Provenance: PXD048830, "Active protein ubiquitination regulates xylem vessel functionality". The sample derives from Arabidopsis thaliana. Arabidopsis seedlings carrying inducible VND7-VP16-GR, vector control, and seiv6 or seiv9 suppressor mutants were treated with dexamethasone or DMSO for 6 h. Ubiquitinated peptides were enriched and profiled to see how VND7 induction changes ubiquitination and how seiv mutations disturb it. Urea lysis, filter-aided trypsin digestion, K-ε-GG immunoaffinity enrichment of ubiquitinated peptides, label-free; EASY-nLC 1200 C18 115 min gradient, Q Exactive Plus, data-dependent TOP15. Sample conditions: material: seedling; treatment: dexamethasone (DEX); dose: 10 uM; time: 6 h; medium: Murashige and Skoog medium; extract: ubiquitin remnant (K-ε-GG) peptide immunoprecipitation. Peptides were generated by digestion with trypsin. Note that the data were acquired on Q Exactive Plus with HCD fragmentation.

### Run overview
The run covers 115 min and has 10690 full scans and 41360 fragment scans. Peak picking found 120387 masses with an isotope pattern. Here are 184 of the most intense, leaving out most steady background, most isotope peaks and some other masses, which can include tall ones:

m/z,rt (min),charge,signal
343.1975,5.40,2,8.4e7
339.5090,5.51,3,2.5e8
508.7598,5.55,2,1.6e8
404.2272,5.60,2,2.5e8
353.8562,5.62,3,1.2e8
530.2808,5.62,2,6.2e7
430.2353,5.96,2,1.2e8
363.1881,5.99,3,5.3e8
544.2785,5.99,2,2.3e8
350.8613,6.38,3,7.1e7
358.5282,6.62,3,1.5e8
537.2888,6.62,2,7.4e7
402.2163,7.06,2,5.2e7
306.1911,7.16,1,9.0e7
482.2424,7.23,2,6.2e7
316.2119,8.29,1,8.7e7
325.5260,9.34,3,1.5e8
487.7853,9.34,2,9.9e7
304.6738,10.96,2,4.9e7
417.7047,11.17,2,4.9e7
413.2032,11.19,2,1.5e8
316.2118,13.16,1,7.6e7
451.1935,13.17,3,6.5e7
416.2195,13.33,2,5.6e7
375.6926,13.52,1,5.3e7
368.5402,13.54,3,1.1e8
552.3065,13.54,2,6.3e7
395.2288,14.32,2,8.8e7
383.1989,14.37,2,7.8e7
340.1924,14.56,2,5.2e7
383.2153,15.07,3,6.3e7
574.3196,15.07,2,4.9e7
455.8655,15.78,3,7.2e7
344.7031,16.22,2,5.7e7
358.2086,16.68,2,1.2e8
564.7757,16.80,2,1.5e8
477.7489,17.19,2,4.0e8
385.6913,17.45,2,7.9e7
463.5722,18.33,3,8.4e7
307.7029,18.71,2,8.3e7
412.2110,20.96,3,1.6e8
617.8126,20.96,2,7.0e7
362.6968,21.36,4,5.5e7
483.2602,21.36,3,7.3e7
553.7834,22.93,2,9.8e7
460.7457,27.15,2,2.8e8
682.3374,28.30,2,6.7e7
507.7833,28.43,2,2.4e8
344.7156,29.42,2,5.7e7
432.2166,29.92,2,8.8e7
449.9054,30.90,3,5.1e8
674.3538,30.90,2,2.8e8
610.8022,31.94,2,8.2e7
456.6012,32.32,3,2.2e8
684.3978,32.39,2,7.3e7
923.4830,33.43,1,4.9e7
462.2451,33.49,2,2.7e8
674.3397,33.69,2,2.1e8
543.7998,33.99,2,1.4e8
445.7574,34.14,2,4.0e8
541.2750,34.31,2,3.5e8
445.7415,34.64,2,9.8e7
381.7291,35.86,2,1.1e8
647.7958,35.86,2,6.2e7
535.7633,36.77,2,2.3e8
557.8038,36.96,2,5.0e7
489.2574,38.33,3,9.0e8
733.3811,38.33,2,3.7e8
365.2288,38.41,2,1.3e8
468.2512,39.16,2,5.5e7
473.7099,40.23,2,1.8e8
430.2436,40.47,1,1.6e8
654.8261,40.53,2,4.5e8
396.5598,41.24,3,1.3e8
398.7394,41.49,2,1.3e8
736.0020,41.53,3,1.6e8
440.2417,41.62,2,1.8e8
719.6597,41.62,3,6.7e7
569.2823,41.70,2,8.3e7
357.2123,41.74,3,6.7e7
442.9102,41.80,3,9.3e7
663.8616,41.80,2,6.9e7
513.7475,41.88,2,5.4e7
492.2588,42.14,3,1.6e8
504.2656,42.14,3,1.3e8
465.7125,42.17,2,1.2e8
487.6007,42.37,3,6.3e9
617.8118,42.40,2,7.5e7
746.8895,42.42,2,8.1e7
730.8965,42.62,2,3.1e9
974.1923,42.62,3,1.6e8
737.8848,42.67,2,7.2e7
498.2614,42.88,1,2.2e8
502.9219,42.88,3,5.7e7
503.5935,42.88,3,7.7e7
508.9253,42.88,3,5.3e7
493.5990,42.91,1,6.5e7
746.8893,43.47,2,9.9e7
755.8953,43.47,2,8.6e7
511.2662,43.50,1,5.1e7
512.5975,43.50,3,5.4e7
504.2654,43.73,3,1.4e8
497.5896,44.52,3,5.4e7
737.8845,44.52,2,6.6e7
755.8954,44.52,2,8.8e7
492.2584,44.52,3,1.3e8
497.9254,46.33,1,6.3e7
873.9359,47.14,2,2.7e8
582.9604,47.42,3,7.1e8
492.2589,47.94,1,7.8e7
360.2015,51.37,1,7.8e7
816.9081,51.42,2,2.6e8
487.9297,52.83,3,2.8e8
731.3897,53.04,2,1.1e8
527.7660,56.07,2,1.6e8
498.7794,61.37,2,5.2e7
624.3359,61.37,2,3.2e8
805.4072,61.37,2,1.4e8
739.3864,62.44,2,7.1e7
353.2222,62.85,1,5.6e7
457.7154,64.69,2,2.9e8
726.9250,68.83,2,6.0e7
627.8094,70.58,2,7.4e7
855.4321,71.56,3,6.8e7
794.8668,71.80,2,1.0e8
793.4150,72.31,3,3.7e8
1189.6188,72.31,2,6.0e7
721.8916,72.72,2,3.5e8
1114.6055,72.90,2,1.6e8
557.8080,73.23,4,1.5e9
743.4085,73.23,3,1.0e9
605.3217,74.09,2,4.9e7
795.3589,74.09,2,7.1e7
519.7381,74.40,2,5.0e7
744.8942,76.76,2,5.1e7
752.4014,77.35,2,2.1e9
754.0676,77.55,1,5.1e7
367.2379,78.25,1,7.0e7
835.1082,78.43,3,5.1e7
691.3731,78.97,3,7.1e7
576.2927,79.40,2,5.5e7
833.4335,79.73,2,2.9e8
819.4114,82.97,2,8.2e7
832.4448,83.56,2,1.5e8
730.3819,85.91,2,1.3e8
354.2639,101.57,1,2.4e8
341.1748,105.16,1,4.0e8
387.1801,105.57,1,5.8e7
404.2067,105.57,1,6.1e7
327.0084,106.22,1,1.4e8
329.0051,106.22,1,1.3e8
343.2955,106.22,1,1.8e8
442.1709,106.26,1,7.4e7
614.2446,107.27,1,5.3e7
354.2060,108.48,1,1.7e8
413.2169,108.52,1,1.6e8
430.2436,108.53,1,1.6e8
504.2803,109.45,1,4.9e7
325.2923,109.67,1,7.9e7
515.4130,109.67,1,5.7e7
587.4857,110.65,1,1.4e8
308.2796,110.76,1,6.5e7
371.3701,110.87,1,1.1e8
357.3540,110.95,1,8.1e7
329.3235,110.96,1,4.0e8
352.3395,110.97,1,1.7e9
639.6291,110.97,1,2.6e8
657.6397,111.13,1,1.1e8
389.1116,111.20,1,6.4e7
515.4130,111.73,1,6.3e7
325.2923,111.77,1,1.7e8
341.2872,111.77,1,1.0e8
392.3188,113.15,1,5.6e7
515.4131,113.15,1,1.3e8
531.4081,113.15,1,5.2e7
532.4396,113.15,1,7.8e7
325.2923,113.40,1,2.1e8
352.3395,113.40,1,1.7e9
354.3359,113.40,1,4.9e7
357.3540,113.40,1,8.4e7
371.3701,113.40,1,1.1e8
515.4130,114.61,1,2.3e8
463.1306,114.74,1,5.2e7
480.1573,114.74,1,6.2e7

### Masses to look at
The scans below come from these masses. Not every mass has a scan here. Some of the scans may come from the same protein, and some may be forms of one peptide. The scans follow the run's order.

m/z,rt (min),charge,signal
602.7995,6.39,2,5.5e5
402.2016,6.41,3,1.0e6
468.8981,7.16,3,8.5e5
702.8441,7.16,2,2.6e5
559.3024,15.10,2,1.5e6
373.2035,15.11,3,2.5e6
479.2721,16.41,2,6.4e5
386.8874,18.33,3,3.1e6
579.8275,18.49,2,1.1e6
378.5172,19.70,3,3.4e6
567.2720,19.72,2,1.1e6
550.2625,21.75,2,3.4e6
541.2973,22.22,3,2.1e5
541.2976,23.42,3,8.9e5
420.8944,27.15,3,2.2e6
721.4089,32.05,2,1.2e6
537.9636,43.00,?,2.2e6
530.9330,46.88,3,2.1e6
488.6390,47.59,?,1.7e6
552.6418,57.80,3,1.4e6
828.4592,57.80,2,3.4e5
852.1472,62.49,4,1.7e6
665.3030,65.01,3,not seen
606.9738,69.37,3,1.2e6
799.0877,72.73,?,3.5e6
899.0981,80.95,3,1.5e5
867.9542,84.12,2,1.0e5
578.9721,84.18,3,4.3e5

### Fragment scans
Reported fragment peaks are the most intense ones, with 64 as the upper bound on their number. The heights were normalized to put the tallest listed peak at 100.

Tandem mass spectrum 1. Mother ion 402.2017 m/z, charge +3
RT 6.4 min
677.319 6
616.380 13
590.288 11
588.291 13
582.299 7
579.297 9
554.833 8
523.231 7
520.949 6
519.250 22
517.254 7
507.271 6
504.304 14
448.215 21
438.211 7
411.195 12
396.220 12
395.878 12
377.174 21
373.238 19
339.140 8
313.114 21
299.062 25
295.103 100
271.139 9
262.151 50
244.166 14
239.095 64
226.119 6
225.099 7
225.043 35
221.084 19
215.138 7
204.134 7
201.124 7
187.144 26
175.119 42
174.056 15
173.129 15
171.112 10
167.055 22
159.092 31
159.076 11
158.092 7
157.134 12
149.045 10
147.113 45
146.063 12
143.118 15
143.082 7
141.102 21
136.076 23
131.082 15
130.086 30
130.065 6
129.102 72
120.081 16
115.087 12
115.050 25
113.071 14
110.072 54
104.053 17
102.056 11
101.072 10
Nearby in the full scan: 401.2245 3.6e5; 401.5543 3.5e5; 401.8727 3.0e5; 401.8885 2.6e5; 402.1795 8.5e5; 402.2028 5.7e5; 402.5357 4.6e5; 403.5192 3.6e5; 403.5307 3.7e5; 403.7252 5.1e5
Ions assigned:
175.119  y1 +R
262.151  y2 +S
377.174  y3 +D
448.215  y4 +A
519.250  y5 +A
590.288  y6 +A
677.319  y7 +S
158.092  y1-NH3
411.195  b3-H2O
102.056  a1
159.076  a2
Peptide matches:
1. EGK[+114.0429]VSAAADSR	confident
From: L-type lectin-domain containing receptor kinase VIII.1 (LECRK81, Q9LFH9)

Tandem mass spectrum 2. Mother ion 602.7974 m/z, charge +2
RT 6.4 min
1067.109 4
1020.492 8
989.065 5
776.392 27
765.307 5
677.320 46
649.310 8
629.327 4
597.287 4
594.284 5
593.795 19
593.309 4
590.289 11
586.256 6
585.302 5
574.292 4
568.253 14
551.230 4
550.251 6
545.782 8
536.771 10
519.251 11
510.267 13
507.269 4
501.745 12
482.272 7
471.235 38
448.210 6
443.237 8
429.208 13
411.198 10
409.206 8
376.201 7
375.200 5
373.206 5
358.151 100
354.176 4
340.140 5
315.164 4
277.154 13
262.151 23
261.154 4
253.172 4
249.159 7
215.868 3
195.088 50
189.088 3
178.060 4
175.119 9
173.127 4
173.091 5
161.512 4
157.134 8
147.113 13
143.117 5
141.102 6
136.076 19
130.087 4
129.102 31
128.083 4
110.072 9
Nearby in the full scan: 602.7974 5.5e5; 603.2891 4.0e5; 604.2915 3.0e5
Same neutral mass as scan 1, at another charge and at about the same time. The peaks in common include that scan's y1, y2, y4, y5, y6 and y7.
Ions assigned:
175.119  y1 +R
262.151  y2 +S
448.210  y4 +AD
519.251  y5 +A
590.289  y6 +A
677.320  y7 +S
776.392  y8 +V
429.208  b3 +EGK[+114.0429]
411.198  b3-H2O
510.267  b4-H2O
593.795  p-H2O++
594.284  p-NH3++
Peptide matches:
1. EGK[+114.0429]VSAAADSR	confident
From: L-type lectin-domain containing receptor kinase VIII.1 (LECRK81, Q9LFH9)

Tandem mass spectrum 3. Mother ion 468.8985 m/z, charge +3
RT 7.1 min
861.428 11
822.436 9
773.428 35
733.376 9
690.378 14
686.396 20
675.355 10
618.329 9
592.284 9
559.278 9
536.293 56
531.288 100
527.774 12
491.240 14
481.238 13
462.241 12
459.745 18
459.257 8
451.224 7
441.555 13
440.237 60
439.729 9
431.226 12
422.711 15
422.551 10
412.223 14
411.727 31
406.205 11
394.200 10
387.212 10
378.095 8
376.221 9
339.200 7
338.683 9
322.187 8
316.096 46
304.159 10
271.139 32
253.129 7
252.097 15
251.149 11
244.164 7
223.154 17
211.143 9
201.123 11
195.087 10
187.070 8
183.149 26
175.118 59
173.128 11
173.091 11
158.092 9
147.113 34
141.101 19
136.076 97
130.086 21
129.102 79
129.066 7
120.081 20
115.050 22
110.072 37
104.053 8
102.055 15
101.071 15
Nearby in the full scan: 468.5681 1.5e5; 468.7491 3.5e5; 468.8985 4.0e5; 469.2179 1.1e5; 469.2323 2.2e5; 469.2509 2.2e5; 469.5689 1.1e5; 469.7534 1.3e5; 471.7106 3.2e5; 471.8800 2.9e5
Ions assigned:
147.113  y1 +K
376.221  y3 +QT
491.240  y4 +D
733.376  y5 +K[+114.0429]
861.428  y6 +Q
431.226  y6++
536.293  y8++ +PL
187.070  b2 +EG
129.102  y1-H2O
130.086  y1-NH3
422.711  y6-NH3++
527.774  y8-NH3++
316.096  b3-H2O
102.055  a1
339.200  int PLQ
101.071  Q immonium
104.053  M immonium
Peptide matches:
1. EGM[+15.9949]PLQK[+114.0429]DQTK	confident
From: hypothetical protein (At4g28480, A0A178V4Q1)

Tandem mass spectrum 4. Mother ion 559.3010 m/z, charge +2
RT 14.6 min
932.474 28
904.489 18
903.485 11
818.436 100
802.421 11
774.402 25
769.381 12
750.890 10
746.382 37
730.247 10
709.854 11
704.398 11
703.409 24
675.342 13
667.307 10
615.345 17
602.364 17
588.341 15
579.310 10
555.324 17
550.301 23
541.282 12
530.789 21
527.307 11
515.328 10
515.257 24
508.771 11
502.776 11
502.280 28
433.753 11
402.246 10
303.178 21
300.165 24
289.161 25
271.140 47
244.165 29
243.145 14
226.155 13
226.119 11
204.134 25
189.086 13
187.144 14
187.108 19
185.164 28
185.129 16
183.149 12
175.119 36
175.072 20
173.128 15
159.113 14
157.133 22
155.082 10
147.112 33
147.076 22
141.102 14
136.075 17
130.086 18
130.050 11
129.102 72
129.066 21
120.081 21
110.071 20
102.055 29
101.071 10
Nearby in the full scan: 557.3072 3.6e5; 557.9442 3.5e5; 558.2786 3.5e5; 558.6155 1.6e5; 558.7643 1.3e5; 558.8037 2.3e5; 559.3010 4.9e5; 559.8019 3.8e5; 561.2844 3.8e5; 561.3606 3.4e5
Ions assigned:
175.119  y1 +R
289.161  y2 +N
402.246  y3 +I
515.328  y4 +I
602.364  y5 +S
703.409  y6 +T
818.436  y7 +D
530.789  y8++ +K[+114.0429]
300.165  b2 +GK[+114.0429]
550.301  p-H2O++
Peptide matches:
1. GK[+114.0429]DTSIINR	confident
From: RPW8-like protein 4 (HR4, Q9SCS6)

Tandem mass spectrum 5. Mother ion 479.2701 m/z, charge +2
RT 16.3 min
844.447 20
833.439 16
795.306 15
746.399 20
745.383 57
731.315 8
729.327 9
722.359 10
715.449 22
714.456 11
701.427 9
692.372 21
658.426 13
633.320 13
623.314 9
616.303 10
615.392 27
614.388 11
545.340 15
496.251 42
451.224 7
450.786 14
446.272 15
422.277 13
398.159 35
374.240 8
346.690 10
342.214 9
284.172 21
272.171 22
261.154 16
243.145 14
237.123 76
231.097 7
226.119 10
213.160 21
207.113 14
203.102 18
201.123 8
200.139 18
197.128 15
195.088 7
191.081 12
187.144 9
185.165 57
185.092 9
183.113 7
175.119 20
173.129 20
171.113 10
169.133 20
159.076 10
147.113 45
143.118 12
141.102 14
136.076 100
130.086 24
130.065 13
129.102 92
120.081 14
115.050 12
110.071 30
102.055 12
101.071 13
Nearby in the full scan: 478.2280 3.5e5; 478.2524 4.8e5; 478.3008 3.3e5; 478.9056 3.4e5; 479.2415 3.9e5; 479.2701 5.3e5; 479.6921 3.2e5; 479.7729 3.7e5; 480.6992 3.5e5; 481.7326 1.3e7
Ions assigned:
147.113  y1 +K
261.154  y3 +GG
374.240  y4 +L
745.383  y7 +NQE
844.447  y8 +V
213.160  b2 +IV
129.102  y1-H2O
130.086  y1-NH3
243.145  y3-H2O
185.165  a2
101.071  Q immonium
102.055  E immonium
Peptide matches:
1. IVNQELGGK	confident
From: Lactoylglutathione lyase GLX1 (GLX1, O65398)

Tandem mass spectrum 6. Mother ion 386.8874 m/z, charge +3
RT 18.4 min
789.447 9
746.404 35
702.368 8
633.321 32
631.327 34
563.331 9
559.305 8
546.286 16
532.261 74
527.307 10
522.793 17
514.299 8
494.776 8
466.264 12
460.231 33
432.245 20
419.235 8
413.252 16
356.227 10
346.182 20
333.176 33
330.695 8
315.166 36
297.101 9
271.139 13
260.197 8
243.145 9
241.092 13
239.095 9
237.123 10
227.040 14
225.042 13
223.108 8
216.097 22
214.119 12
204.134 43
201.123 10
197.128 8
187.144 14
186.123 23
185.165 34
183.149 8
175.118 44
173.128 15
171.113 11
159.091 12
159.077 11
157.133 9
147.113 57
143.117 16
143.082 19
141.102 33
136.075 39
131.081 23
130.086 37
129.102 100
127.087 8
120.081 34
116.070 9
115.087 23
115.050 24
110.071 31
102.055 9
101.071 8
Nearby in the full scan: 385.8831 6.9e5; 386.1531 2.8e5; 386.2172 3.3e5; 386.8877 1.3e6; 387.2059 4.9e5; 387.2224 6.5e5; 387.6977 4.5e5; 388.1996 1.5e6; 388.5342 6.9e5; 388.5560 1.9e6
Ions assigned:
147.113  y1 +K
204.134  y2 +G
333.176  y3 +E
432.245  y4 +V
546.286  y5 +N
633.321  y6 +S
746.404  y7 +L
494.776  y8++ +K[+114.0429]
171.113  b2 +IG
413.252  b3 +K[+114.0429]
129.102  y1-H2O
130.086  y1-NH3
186.123  y2-H2O
315.166  y3-H2O
143.117  a2
102.055  E immonium
Peptide matches:
1. IGK[+114.0429]LSNVEGK	confident
From: RPW8-like protein 4 (HR4, Q9SCS6)

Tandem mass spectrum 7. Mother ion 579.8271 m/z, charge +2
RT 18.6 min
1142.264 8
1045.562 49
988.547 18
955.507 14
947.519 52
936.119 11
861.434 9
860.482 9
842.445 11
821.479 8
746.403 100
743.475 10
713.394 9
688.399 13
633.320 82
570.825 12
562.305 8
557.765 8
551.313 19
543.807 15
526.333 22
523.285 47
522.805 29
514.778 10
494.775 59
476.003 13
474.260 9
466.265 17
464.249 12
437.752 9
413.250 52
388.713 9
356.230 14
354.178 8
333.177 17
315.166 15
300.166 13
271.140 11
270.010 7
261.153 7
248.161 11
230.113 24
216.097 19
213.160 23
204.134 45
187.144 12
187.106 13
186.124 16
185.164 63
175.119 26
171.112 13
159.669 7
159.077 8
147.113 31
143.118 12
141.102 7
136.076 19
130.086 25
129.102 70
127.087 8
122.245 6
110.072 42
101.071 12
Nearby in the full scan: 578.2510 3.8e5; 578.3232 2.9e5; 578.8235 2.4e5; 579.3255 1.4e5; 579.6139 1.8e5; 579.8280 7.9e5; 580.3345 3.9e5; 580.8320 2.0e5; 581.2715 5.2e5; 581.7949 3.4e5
Same neutral mass as scan 6, in a different charge state and at about the same time. Shared peaks include that scan's b2, b3, y1, y2, y3, y6, y7 and y8++.
Ions assigned:
147.113  y1 +K
204.134  y2 +G
333.177  y3 +E
633.320  y6 +SNV
746.403  y7 +L
988.547  y8 +K[+114.0429]
494.775  y8++
1045.562  y9 +G
523.285  y9++
171.112  b2 +IG
413.250  b3 +K[+114.0429]
526.333  b4 +L
129.102  y1-H2O
130.086  y1-NH3
186.124  y2-H2O
187.106  y2-NH3
315.166  y3-H2O
143.118  a2
570.825  p-H2O++
300.166  int GK[+114.0429]
356.230  int K[+114.0429]L
Peptide matches:
1. IGK[+114.0429]LSNVEGK	confident
From: RPW8-like protein 4 (HR4, Q9SCS6)

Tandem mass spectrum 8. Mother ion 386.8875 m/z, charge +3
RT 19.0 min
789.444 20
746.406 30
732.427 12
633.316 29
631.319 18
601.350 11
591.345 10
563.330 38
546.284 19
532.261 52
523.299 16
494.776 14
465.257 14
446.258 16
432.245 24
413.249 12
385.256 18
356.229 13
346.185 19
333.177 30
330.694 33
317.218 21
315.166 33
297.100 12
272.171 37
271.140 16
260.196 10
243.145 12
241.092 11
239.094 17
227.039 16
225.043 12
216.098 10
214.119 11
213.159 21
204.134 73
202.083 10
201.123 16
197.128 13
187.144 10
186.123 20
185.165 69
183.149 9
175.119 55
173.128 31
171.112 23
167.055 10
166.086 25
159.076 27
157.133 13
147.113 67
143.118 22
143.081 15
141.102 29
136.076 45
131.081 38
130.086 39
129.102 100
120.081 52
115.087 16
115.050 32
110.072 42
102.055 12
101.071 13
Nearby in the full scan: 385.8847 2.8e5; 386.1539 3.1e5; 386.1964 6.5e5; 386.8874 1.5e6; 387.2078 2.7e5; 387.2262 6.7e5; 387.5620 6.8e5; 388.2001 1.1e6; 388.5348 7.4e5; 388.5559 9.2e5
The same precursor as scan 6. The peaks in common include scan 6's y1, y2, y3, y4, y5, y6, y7 and y8++.
Ions assigned:
147.113  y1 +K
204.134  y2 +G
333.177  y3 +E
432.245  y4 +V
546.284  y5 +N
633.316  y6 +S
746.406  y7 +L
494.776  y8++ +K[+114.0429]
171.112  b2 +IG
413.249  b3 +K[+114.0429]
129.102  y1-H2O
130.086  y1-NH3
186.123  y2-H2O
315.166  y3-H2O
143.118  a2
385.256  a3
102.055  E immonium
Peptide matches:
1. IGK[+114.0429]LSNVEGK	confident
From: RPW8-like protein 4 (HR4, Q9SCS6)

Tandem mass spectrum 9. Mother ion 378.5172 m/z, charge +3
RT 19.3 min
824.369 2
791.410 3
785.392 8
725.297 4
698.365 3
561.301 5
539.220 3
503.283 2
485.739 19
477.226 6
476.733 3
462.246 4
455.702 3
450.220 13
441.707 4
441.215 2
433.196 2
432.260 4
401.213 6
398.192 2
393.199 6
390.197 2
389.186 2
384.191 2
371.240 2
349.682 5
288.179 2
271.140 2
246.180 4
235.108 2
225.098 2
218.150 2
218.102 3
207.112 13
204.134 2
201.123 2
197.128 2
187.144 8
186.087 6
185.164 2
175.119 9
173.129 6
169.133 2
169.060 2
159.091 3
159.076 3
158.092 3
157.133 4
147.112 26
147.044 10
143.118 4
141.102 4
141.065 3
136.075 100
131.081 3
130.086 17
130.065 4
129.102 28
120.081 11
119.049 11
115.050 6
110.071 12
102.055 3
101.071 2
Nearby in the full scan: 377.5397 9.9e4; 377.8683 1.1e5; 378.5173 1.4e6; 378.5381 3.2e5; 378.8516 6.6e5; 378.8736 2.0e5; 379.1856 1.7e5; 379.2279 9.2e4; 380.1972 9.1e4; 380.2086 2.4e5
Ions assigned:
147.112  y1 +K
246.180  y2 +V
432.260  y3 +W
561.301  y4 +E
698.365  y5 +H
349.682  y5++
785.392  y6 +S
393.199  y6++
450.220  y7++ +N
485.739  y8++ +A
235.108  b2 +YA
129.102  y1-H2O
130.086  y1-NH3
384.191  y6-H2O++
441.215  y7-H2O++
441.707  y7-NH3++
476.733  y8-H2O++
477.226  y8-NH3++
207.112  a2
158.092  int AN-CO
186.087  int AN
225.098  int SH
102.055  E immonium
110.071  H immonium
136.075  Y immonium
159.091  W immonium
Peptide matches:
1. YANSHEWVK	confident
From: Glycine cleavage system H protein 3, mitochondrial (GDH3, Q9LQL0) (or a close relative)

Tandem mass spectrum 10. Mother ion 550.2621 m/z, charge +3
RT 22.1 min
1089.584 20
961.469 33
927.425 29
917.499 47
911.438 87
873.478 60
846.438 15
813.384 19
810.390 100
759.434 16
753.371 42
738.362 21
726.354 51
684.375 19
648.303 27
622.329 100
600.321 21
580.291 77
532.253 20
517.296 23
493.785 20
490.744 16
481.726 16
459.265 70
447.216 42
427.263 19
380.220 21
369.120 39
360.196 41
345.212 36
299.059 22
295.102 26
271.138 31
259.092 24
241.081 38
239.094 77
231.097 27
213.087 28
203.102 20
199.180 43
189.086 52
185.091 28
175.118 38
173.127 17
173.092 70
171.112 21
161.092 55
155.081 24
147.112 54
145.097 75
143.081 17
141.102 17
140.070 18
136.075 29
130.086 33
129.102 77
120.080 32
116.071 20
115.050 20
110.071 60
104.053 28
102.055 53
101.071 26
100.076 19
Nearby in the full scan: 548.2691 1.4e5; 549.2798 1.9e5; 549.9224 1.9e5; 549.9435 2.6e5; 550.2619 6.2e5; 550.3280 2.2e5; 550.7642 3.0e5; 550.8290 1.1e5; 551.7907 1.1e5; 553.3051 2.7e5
Ions assigned:
147.112  y1 +K
345.212  y3 +PT
648.303  y6 +DGM
961.469  y8 +AK[+114.0429]
580.291  y10++ +PT
231.097  b2 +ET
129.102  y1-H2O
130.086  y1-NH3
116.071  y2-NH3++
213.087  b2-H2O
102.055  a1
203.102  a2
104.053  M immonium
Peptide matches:
1. ETEEPTAK[+114.0429]DGMPTK picked at isotope +1	likely
From: ABC transporter F family member 3 (ABCF3, Q8H0V6), if the peptide is right

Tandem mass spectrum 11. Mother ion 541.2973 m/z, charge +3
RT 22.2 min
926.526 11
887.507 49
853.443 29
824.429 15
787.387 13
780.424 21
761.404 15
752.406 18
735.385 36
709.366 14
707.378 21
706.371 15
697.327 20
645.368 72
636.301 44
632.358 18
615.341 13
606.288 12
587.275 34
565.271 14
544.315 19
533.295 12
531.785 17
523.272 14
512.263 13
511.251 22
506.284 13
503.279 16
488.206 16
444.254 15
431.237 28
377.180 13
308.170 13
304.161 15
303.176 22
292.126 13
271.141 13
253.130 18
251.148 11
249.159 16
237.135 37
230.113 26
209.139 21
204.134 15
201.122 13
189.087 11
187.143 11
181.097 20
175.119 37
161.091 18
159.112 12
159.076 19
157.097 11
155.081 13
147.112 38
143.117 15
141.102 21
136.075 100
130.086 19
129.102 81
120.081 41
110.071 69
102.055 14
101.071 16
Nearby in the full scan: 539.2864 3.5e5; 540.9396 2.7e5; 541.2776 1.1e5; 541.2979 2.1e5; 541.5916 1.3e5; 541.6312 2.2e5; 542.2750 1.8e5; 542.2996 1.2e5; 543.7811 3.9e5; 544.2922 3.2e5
Ions assigned:
175.119  y1 +R
303.176  y2 +Q
431.237  y3 +Q
544.315  y4 +I
645.368  y5 +T
887.507  y6 +K[+114.0429]
444.254  y6++
237.135  b2 +HV
308.170  b3 +A
565.271  b5 +EQ
636.301  b6 +A
735.385  b7 +V
209.139  a2
707.378  a7
101.071  Q immonium
102.055  E immonium
110.071  H immonium
Peptide matches:
1. HVAEQAVK[+114.0429]TIQQR	confident
From: Cysteine proteinase inhibitor 6 (CYS6, Q8H0X6)

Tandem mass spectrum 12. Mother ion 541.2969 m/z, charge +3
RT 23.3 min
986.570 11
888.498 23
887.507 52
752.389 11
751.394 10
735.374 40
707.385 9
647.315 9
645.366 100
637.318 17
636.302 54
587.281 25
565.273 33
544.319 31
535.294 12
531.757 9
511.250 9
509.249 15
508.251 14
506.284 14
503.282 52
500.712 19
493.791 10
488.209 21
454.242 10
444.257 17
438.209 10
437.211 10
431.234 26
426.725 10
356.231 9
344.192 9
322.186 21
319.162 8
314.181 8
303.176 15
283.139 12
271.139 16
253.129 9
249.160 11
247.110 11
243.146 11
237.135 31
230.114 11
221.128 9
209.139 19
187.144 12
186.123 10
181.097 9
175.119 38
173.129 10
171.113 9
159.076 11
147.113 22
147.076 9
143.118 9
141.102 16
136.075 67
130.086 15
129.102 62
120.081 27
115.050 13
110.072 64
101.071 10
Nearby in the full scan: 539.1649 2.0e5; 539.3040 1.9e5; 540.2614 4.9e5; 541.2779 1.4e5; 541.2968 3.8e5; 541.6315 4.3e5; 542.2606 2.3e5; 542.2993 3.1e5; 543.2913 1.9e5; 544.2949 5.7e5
The same precursor as scan 11. The peaks in common include that scan's b7, y1, y2, y3, y4, y5, y6 and y6++.
Ions assigned:
175.119  y1 +R
303.176  y2 +Q
431.234  y3 +Q
544.319  y4 +I
645.366  y5 +T
887.507  y6 +K[+114.0429]
444.257  y6++
986.570  y7 +V
493.791  y7++
237.135  b2 +HV
437.211  b4 +AE
565.273  b5 +Q
283.139  b5++
636.302  b6 +A
735.374  b7 +V
314.181  y5-H2O++
209.139  a2
707.385  a7
535.294  p-H2O+++
143.118  int VA-CO
171.113  int VA
344.192  int K[+114.0429]T
101.071  Q immonium
110.072  H immonium
Peptide matches:
1. HVAEQAVK[+114.0429]TIQQR	confident
From: Cysteine proteinase inhibitor 6 (CYS6, Q8H0X6)

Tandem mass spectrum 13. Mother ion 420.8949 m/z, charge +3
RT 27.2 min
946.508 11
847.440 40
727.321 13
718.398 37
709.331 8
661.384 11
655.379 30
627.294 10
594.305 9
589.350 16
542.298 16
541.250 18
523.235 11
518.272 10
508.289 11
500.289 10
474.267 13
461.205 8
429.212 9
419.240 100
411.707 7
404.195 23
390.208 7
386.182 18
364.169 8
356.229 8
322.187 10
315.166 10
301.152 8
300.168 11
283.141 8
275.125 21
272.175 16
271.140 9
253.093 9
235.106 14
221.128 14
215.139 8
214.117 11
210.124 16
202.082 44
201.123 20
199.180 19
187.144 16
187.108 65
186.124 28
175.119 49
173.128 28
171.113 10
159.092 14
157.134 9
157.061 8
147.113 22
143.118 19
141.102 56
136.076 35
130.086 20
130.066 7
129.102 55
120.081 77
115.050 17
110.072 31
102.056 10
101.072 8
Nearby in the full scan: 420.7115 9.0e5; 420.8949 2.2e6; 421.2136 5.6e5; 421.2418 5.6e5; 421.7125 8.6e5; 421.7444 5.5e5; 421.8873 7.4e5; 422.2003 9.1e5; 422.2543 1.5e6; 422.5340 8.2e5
Ions assigned:
175.119  y1 +R
322.187  y2 +F
419.240  y3 +P
210.124  y3++
661.384  y4 +K[+114.0429]
718.398  y5 +G
847.440  y6 +E
946.508  y7 +V
201.123  b2 +LS
315.166  b3 +N
173.128  a2
283.141  int SNV-H2O
301.152  int SNV
429.212  int EGK[+114.0429]
102.056  E immonium
120.081  F immonium
Peptide matches:
1. LSNVEGK[+114.0429]PFR	confident
From: RPW8-like protein 4 (HR4, Q9SCS6)

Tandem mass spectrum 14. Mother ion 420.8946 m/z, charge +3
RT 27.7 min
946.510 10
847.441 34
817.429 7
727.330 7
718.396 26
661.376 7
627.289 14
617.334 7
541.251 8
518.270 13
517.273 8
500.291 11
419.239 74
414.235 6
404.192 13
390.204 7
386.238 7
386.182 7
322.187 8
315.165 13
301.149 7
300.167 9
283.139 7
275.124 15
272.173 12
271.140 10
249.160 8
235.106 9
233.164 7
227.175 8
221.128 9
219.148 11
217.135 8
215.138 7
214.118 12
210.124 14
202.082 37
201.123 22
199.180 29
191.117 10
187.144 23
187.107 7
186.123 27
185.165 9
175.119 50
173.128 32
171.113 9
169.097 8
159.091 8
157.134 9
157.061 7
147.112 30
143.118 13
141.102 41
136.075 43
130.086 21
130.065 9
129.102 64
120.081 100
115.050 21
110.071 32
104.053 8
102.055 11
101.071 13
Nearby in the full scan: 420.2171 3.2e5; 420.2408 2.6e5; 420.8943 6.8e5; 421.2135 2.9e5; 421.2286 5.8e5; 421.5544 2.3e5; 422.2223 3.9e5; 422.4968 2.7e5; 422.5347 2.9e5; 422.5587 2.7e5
The same precursor as scan 13. The peaks in common include scan 13's y1, y2, y3, y3++, y4, y5, y6 and y7.
Ions assigned:
175.119  y1 +R
322.187  y2 +F
419.239  y3 +P
210.124  y3++
661.376  y4 +K[+114.0429]
718.396  y5 +G
847.441  y6 +E
946.510  y7 +V
201.123  b2 +LS
315.165  b3 +N
414.235  b4 +V
173.128  a2
386.238  a4
283.139  int SNV-H2O
301.149  int SNV
102.055  E immonium
120.081  F immonium
Peptide matches:
1. LSNVEGK[+114.0429]PFR	confident
From: RPW8-like protein 4 (HR4, Q9SCS6)

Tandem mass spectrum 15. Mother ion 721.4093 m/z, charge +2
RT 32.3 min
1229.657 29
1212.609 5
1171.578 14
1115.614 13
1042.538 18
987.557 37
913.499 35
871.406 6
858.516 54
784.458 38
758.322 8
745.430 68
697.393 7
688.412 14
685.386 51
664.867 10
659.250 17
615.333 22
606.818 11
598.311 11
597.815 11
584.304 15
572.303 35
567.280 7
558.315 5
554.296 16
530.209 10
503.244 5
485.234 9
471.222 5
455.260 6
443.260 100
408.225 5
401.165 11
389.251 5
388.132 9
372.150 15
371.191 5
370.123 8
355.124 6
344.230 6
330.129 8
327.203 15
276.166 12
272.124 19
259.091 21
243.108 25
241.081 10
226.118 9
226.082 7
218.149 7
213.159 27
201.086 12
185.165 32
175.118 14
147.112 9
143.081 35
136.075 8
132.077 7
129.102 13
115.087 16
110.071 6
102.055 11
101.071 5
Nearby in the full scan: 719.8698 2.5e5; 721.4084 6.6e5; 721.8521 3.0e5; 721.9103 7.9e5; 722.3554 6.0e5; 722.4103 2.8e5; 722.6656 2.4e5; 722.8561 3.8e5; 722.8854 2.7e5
Relative to scan 5, this peptide measures about 484.28 Da heavier. Shared peaks include that scan's b2. Shifted by that mass: that scan's y3 to 745.430 (y6 here), y4 to 858.516 (y7 here), y7 to 1229.657 (y10 here).
Ions assigned:
175.118  y1 +R
276.166  y2 +T
389.251  y3 +I
688.412  y5 +GK[+114.0429]
745.430  y6 +G
858.516  y7 +L
987.557  y8 +E
1115.614  y9 +Q
558.315  y9++
1229.657  y10 +N
615.333  y10++
664.867  y11++ +V
213.159  b2 +IV
327.203  b3 +N
455.260  b4 +Q
584.304  b5 +E
697.393  b6 +L
606.818  y10-NH3++
567.280  b5-NH3
185.165  a2
371.191  int QEL
372.150  int NQE
471.222  int VNQE
485.234  int NQEL
101.071  Q immonium
102.055  E immonium
Peptide matches:
1. IVNQELGGK[+114.0429]ITR	confident
From: Lactoylglutathione lyase GLX1 (GLX1, O65398)

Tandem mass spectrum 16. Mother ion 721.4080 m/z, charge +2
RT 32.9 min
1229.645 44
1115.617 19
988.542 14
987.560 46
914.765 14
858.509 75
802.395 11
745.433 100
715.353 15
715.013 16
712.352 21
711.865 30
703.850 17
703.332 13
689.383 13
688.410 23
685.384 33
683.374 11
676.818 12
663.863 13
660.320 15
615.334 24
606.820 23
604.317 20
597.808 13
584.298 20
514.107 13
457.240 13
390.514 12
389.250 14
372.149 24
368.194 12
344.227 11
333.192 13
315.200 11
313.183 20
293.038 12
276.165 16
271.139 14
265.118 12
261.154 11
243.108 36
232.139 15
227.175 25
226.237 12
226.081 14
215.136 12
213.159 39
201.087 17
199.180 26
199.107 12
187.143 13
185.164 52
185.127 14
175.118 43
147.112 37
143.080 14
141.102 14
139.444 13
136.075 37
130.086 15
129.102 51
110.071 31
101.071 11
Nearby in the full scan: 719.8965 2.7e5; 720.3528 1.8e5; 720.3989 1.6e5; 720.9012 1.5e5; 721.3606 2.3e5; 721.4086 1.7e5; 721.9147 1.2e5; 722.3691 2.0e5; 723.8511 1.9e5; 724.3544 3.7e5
The same precursor as scan 15. Recurring here: that scan's y3, y5, y6, y7, y8, y9, y10 and y10++.
Ions assigned:
175.118  y1 +R
276.165  y2 +T
389.250  y3 +I
688.410  y5 +GK[+114.0429]
745.433  y6 +G
858.509  y7 +L
987.560  y8 +E
1115.617  y9 +Q
1229.645  y10 +N
615.334  y10++
213.159  b2 +IV
584.298  b5 +NQE
606.820  y10-NH3++
185.164  a2
372.149  int NQE
101.071  Q immonium
Peptide matches:
1. IVNQELGGK[+114.0429]ITR	confident
From: Lactoylglutathione lyase GLX1 (GLX1, O65398)

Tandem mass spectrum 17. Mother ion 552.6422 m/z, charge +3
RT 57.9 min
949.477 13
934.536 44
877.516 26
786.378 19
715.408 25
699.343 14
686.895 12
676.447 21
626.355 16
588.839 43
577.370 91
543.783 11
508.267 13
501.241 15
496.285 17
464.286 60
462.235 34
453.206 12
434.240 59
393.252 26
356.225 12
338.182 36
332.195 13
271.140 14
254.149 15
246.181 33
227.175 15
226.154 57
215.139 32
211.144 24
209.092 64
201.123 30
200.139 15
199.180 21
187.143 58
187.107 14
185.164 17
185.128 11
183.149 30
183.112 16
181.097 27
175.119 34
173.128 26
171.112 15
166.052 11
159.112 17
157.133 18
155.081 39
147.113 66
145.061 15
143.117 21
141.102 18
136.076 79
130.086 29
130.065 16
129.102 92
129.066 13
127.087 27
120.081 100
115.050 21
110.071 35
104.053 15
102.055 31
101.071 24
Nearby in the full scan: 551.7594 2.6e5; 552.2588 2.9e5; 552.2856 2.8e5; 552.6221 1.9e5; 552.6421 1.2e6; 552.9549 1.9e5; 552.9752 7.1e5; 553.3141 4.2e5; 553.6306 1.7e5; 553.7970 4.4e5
Ions assigned:
147.113  y1 +K
246.181  y2 +V
393.252  y3 +F
464.286  y4 +A
577.370  y5 +I
877.516  y9
934.536  y10 +G
588.839  y11++ +K[+114.0429]
686.895  y13++ +PV
715.408  y14++ +G
129.102  y1-H2O
130.086  y1-NH3
209.092  b2-H2O
462.235  b5-H2O
102.055  a1
254.149  int GPV
332.195  int IAF
496.285  int GPVK[+114.0429]
120.081  F immonium
Peptide matches:
1. EPGPVK[+114.0429]GGGSVIAFVK	confident
From: Lactoylglutathione lyase GLX1 (GLX1, O65398)

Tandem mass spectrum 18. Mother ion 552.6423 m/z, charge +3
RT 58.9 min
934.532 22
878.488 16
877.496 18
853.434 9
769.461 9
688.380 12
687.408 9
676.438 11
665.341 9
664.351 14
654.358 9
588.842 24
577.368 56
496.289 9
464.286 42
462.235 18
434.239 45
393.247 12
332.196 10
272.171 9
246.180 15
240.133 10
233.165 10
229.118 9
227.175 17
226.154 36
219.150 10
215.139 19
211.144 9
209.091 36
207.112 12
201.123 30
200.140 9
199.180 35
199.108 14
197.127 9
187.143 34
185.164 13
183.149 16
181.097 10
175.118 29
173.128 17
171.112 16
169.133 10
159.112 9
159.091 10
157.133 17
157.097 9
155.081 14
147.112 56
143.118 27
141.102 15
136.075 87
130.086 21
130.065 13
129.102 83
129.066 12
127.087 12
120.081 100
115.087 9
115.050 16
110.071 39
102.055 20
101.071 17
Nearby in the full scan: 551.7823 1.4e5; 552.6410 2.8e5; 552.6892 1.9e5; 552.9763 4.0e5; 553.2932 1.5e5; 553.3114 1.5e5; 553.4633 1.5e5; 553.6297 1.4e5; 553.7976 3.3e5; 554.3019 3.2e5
The same precursor as scan 17. Shared peaks include scan 17's y1, y2, y3, y4, y5, y10 and y11++.
Ions assigned:
147.112  y1 +K
246.180  y2 +V
393.247  y3 +F
197.127  y3++
464.286  y4 +A
577.368  y5 +I
676.438  y6 +V
934.532  y10
588.842  y11++ +K[+114.0429]
129.102  y1-H2O
130.086  y1-NH3
209.091  b2-H2O
462.235  b5-H2O
102.055  a1
199.108  a2
332.196  int IAF
496.289  int GPVK[+114.0429]
120.081  F immonium
Peptide matches:
1. EPGPVK[+114.0429]GGGSVIAFVK	confident
From: Lactoylglutathione lyase GLX1 (GLX1, O65398)

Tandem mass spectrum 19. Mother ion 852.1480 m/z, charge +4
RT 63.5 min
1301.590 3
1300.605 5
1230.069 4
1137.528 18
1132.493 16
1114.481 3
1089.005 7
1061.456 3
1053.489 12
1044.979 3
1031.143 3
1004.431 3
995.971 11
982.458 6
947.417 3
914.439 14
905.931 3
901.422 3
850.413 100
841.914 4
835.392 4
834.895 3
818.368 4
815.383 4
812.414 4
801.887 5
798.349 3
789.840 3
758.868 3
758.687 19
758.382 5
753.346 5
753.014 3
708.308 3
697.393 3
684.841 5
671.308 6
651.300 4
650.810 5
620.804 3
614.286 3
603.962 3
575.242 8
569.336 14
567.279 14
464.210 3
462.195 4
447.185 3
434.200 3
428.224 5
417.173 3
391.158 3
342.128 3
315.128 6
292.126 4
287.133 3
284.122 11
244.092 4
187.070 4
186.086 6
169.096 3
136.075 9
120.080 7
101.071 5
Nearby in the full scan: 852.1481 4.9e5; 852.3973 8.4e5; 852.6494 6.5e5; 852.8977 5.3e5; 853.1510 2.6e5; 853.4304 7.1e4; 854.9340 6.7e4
Ions assigned: none
Peptide matches: no peptide assigned

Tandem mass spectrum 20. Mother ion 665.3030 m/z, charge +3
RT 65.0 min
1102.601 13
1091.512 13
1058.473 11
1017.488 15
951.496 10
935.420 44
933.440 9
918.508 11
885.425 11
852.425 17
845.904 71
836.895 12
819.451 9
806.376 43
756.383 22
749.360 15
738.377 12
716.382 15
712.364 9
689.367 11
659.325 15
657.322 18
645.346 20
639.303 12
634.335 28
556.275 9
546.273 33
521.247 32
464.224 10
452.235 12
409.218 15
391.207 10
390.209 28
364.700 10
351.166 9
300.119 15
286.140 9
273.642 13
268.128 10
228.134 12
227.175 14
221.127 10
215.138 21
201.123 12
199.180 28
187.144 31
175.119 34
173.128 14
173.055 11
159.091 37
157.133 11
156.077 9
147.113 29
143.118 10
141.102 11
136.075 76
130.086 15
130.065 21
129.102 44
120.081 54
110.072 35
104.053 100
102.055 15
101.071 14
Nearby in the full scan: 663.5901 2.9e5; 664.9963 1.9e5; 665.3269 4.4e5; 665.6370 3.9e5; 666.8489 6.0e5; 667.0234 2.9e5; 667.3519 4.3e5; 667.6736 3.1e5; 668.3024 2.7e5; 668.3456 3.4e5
Ions assigned:
175.119  y1 +R
390.209  y3 +SQ
521.247  y4 +M
634.335  y5 +L
749.360  y6 +D
806.376  y7 +G
935.420  y8 +E
845.904  y14++
173.055  b2 +DG
836.895  y14-H2O++
268.128  int VEG-H2O
286.140  int VEG
556.275  int PTK[+114.0429]D
657.322  int PTK[+114.0429]DT
756.383  int PTK[+114.0429]DTV
101.071  Q immonium
102.055  E immonium
104.053  M immonium
Peptide matches:
1. DGMPTK[+114.0429]DTVEGDLMSQR	confident
From: ABC transporter F family member 3 (ABCF3, Q8H0V6)

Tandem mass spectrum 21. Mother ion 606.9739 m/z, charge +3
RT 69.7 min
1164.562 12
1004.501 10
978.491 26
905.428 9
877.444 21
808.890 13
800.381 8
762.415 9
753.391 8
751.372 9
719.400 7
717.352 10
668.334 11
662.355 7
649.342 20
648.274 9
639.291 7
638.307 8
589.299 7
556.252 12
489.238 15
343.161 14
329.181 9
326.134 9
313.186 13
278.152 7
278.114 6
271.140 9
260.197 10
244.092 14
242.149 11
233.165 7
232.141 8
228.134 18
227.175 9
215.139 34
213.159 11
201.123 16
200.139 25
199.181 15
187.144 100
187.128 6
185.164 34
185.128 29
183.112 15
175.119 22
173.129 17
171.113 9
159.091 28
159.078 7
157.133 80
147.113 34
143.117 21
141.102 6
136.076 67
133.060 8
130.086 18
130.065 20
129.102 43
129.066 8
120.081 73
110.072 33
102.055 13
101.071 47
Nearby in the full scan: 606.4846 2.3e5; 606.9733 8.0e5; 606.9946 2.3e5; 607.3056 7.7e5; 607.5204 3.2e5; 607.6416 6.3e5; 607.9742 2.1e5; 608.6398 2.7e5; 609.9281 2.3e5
Ions assigned:
147.113  y1 +K
278.152  y2 +M
762.415  y5 +IK[+114.0429]E
877.444  y6 +D
978.491  y7 +T
1164.562  y8 +W
185.128  b2 +AI
313.186  b3 +Q
129.102  y1-H2O
130.086  y1-NH3
808.890  y12-H2O++
638.307  b6-NH3
157.133  a2
343.161  int QVD
101.071  Q immonium
102.055  E immonium
159.091  W immonium
Peptide matches:
1. AIQVDQWTDIK[+114.0429]EMK	confident
From: RPW8-like protein 4 (HR4, Q9SCS6)

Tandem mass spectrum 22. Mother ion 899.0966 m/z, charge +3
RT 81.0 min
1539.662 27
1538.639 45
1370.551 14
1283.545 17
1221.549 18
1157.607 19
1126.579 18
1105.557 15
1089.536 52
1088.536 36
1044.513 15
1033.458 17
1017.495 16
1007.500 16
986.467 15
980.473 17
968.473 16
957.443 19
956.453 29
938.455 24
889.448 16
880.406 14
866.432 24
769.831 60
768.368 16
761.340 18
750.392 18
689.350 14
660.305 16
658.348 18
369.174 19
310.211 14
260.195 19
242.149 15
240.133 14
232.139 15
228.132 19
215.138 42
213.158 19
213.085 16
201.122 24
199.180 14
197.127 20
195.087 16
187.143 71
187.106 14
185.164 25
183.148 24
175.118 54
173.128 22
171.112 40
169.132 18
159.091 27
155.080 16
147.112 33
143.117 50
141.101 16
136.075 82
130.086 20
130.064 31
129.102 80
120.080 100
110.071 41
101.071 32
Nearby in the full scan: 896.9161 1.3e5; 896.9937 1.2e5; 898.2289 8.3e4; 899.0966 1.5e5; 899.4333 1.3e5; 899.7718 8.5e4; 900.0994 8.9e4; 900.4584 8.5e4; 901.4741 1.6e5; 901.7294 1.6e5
Ions assigned:
147.112  y1 +K
260.195  y2 +L
750.392  y6
938.455  y8 +GM
1283.545  y11 +DDD
1370.551  y12 +S
1538.639  y14 +PA
769.831  y14++
171.112  b2 +GL
1044.513  b9
1157.607  b10 +L
129.102  y1-H2O
130.086  y1-NH3
369.174  b4-H2O
143.117  a2
101.071  Q immonium
120.080  F immonium
Peptide matches:
1. GLESISSK[+114.0429]QLPASDDDGMVEDFLK	probable
From: Peroxisome biogenesis protein 19-1 (PEX19-1, Q9SRQ3)

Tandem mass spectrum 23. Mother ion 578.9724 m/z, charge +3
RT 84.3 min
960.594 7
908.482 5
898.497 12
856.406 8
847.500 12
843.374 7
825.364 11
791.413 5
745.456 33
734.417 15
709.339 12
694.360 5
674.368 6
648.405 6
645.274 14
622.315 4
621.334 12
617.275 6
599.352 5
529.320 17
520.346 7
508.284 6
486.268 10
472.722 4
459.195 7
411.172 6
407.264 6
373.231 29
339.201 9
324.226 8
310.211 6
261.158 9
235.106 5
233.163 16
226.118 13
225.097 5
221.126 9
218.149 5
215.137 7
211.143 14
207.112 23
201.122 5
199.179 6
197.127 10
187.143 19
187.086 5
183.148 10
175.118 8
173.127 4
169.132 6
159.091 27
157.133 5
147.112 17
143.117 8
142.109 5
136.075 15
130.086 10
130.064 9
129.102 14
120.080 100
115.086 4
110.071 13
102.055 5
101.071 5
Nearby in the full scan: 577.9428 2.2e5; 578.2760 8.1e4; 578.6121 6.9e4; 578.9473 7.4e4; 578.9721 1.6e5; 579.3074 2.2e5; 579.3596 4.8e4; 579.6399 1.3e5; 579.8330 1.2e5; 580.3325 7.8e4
Ions assigned:
147.112  y1 +K
407.264  y3 +FI
520.346  y4 +I
648.405  y5 +Q
745.456  y6 +P
373.231  y6++
235.106  b2 +SF
459.195  b4 +SH
645.274  b5 +W
843.374  b7 +PT
129.102  y1-H2O
130.086  y1-NH3
825.364  b7-H2O
207.112  a2
617.275  a5
225.097  int SH
226.118  int PQ
233.163  int IF-CO
261.158  int IF
339.201  int PQI
411.172  int SHW
486.268  int FPQI
599.352  int PQIFI
101.071  Q immonium
110.071  H immonium
120.080  F immonium
159.091  W immonium
Peptide matches:
1. SFSHWPTFPQIFIK	confident
From: Monothiol glutaredoxin-S15, mitochondrial (GRXS15, Q8LBK6)

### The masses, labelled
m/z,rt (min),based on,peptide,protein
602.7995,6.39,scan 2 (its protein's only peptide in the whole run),EGK[+114.0429]VSAAADSR,LECRK81 (rests on one peptide)
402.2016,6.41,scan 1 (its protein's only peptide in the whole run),EGK[+114.0429]VSAAADSR,LECRK81 (rests on one peptide)
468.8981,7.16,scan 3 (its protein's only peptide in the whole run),EGM[+15.9949]PLQK[+114.0429]DQTK,hypothetical protein (A0A178V4Q1) (rests on one peptide)
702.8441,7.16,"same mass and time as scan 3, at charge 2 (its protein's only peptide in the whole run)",EGM[+15.9949]PLQK[+114.0429]DQTK,hypothetical protein (A0A178V4Q1) (rests on one peptide)
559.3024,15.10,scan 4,GK[+114.0429]DTSIINR,HR4
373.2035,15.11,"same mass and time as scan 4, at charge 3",GK[+114.0429]DTSIINR,HR4
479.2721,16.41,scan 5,IVNQELGGK,GLX1
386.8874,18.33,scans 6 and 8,IGK[+114.0429]LSNVEGK,HR4
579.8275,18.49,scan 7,IGK[+114.0429]LSNVEGK,HR4
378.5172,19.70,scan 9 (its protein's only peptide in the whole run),YANSHEWVK,GDH3 (or a close relative) (rests on one peptide)
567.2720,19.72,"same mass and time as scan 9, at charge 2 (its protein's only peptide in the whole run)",YANSHEWVK,GDH3 (or a close relative) (rests on one peptide)
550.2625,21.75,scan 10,ETEEPTAK[+114.0429]DGMPTK picked at isotope +1 (uncertain),"ABCF3, if the peptide is right"
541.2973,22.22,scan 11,HVAEQAVK[+114.0429]TIQQR,CYS6
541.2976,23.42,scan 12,HVAEQAVK[+114.0429]TIQQR,CYS6
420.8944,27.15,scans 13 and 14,LSNVEGK[+114.0429]PFR,HR4
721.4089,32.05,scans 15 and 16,IVNQELGGK[+114.0429]ITR,GLX1
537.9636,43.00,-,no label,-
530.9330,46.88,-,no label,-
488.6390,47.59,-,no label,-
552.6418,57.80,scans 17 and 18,EPGPVK[+114.0429]GGGSVIAFVK,GLX1
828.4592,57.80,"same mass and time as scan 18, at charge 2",EPGPVK[+114.0429]GGGSVIAFVK,GLX1
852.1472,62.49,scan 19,no label,-
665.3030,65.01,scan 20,DGMPTK[+114.0429]DTVEGDLMSQR,ABCF3
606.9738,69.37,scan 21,AIQVDQWTDIK[+114.0429]EMK,HR4
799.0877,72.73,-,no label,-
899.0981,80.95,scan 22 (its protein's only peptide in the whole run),GLESISSK[+114.0429]QLPASDDDGMVEDFLK,PEX19-1 (rests on one peptide)
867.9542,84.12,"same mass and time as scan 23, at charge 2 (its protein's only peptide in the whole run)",SFSHWPTFPQIFIK,GRXS15 (rests on one peptide)
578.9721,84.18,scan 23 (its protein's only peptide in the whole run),SFSHWPTFPQIFIK,GRXS15 (rests on one peptide)

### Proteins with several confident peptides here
- Scans 4, 6, 7, 8, 13, 14 and 21: 4 peptides of RPW8-like protein 4 (HR4, Q9SCS6). These scans cover residues 35-43, 58-70 and 150-163 of its 200 residues.
- Scans 5, 15, 16, 17 and 18: 3 peptides of Lactoylglutathione lyase GLX1 (GLX1, O65398). These scans cover residues 114-129 and 236-247 of its 283 residues.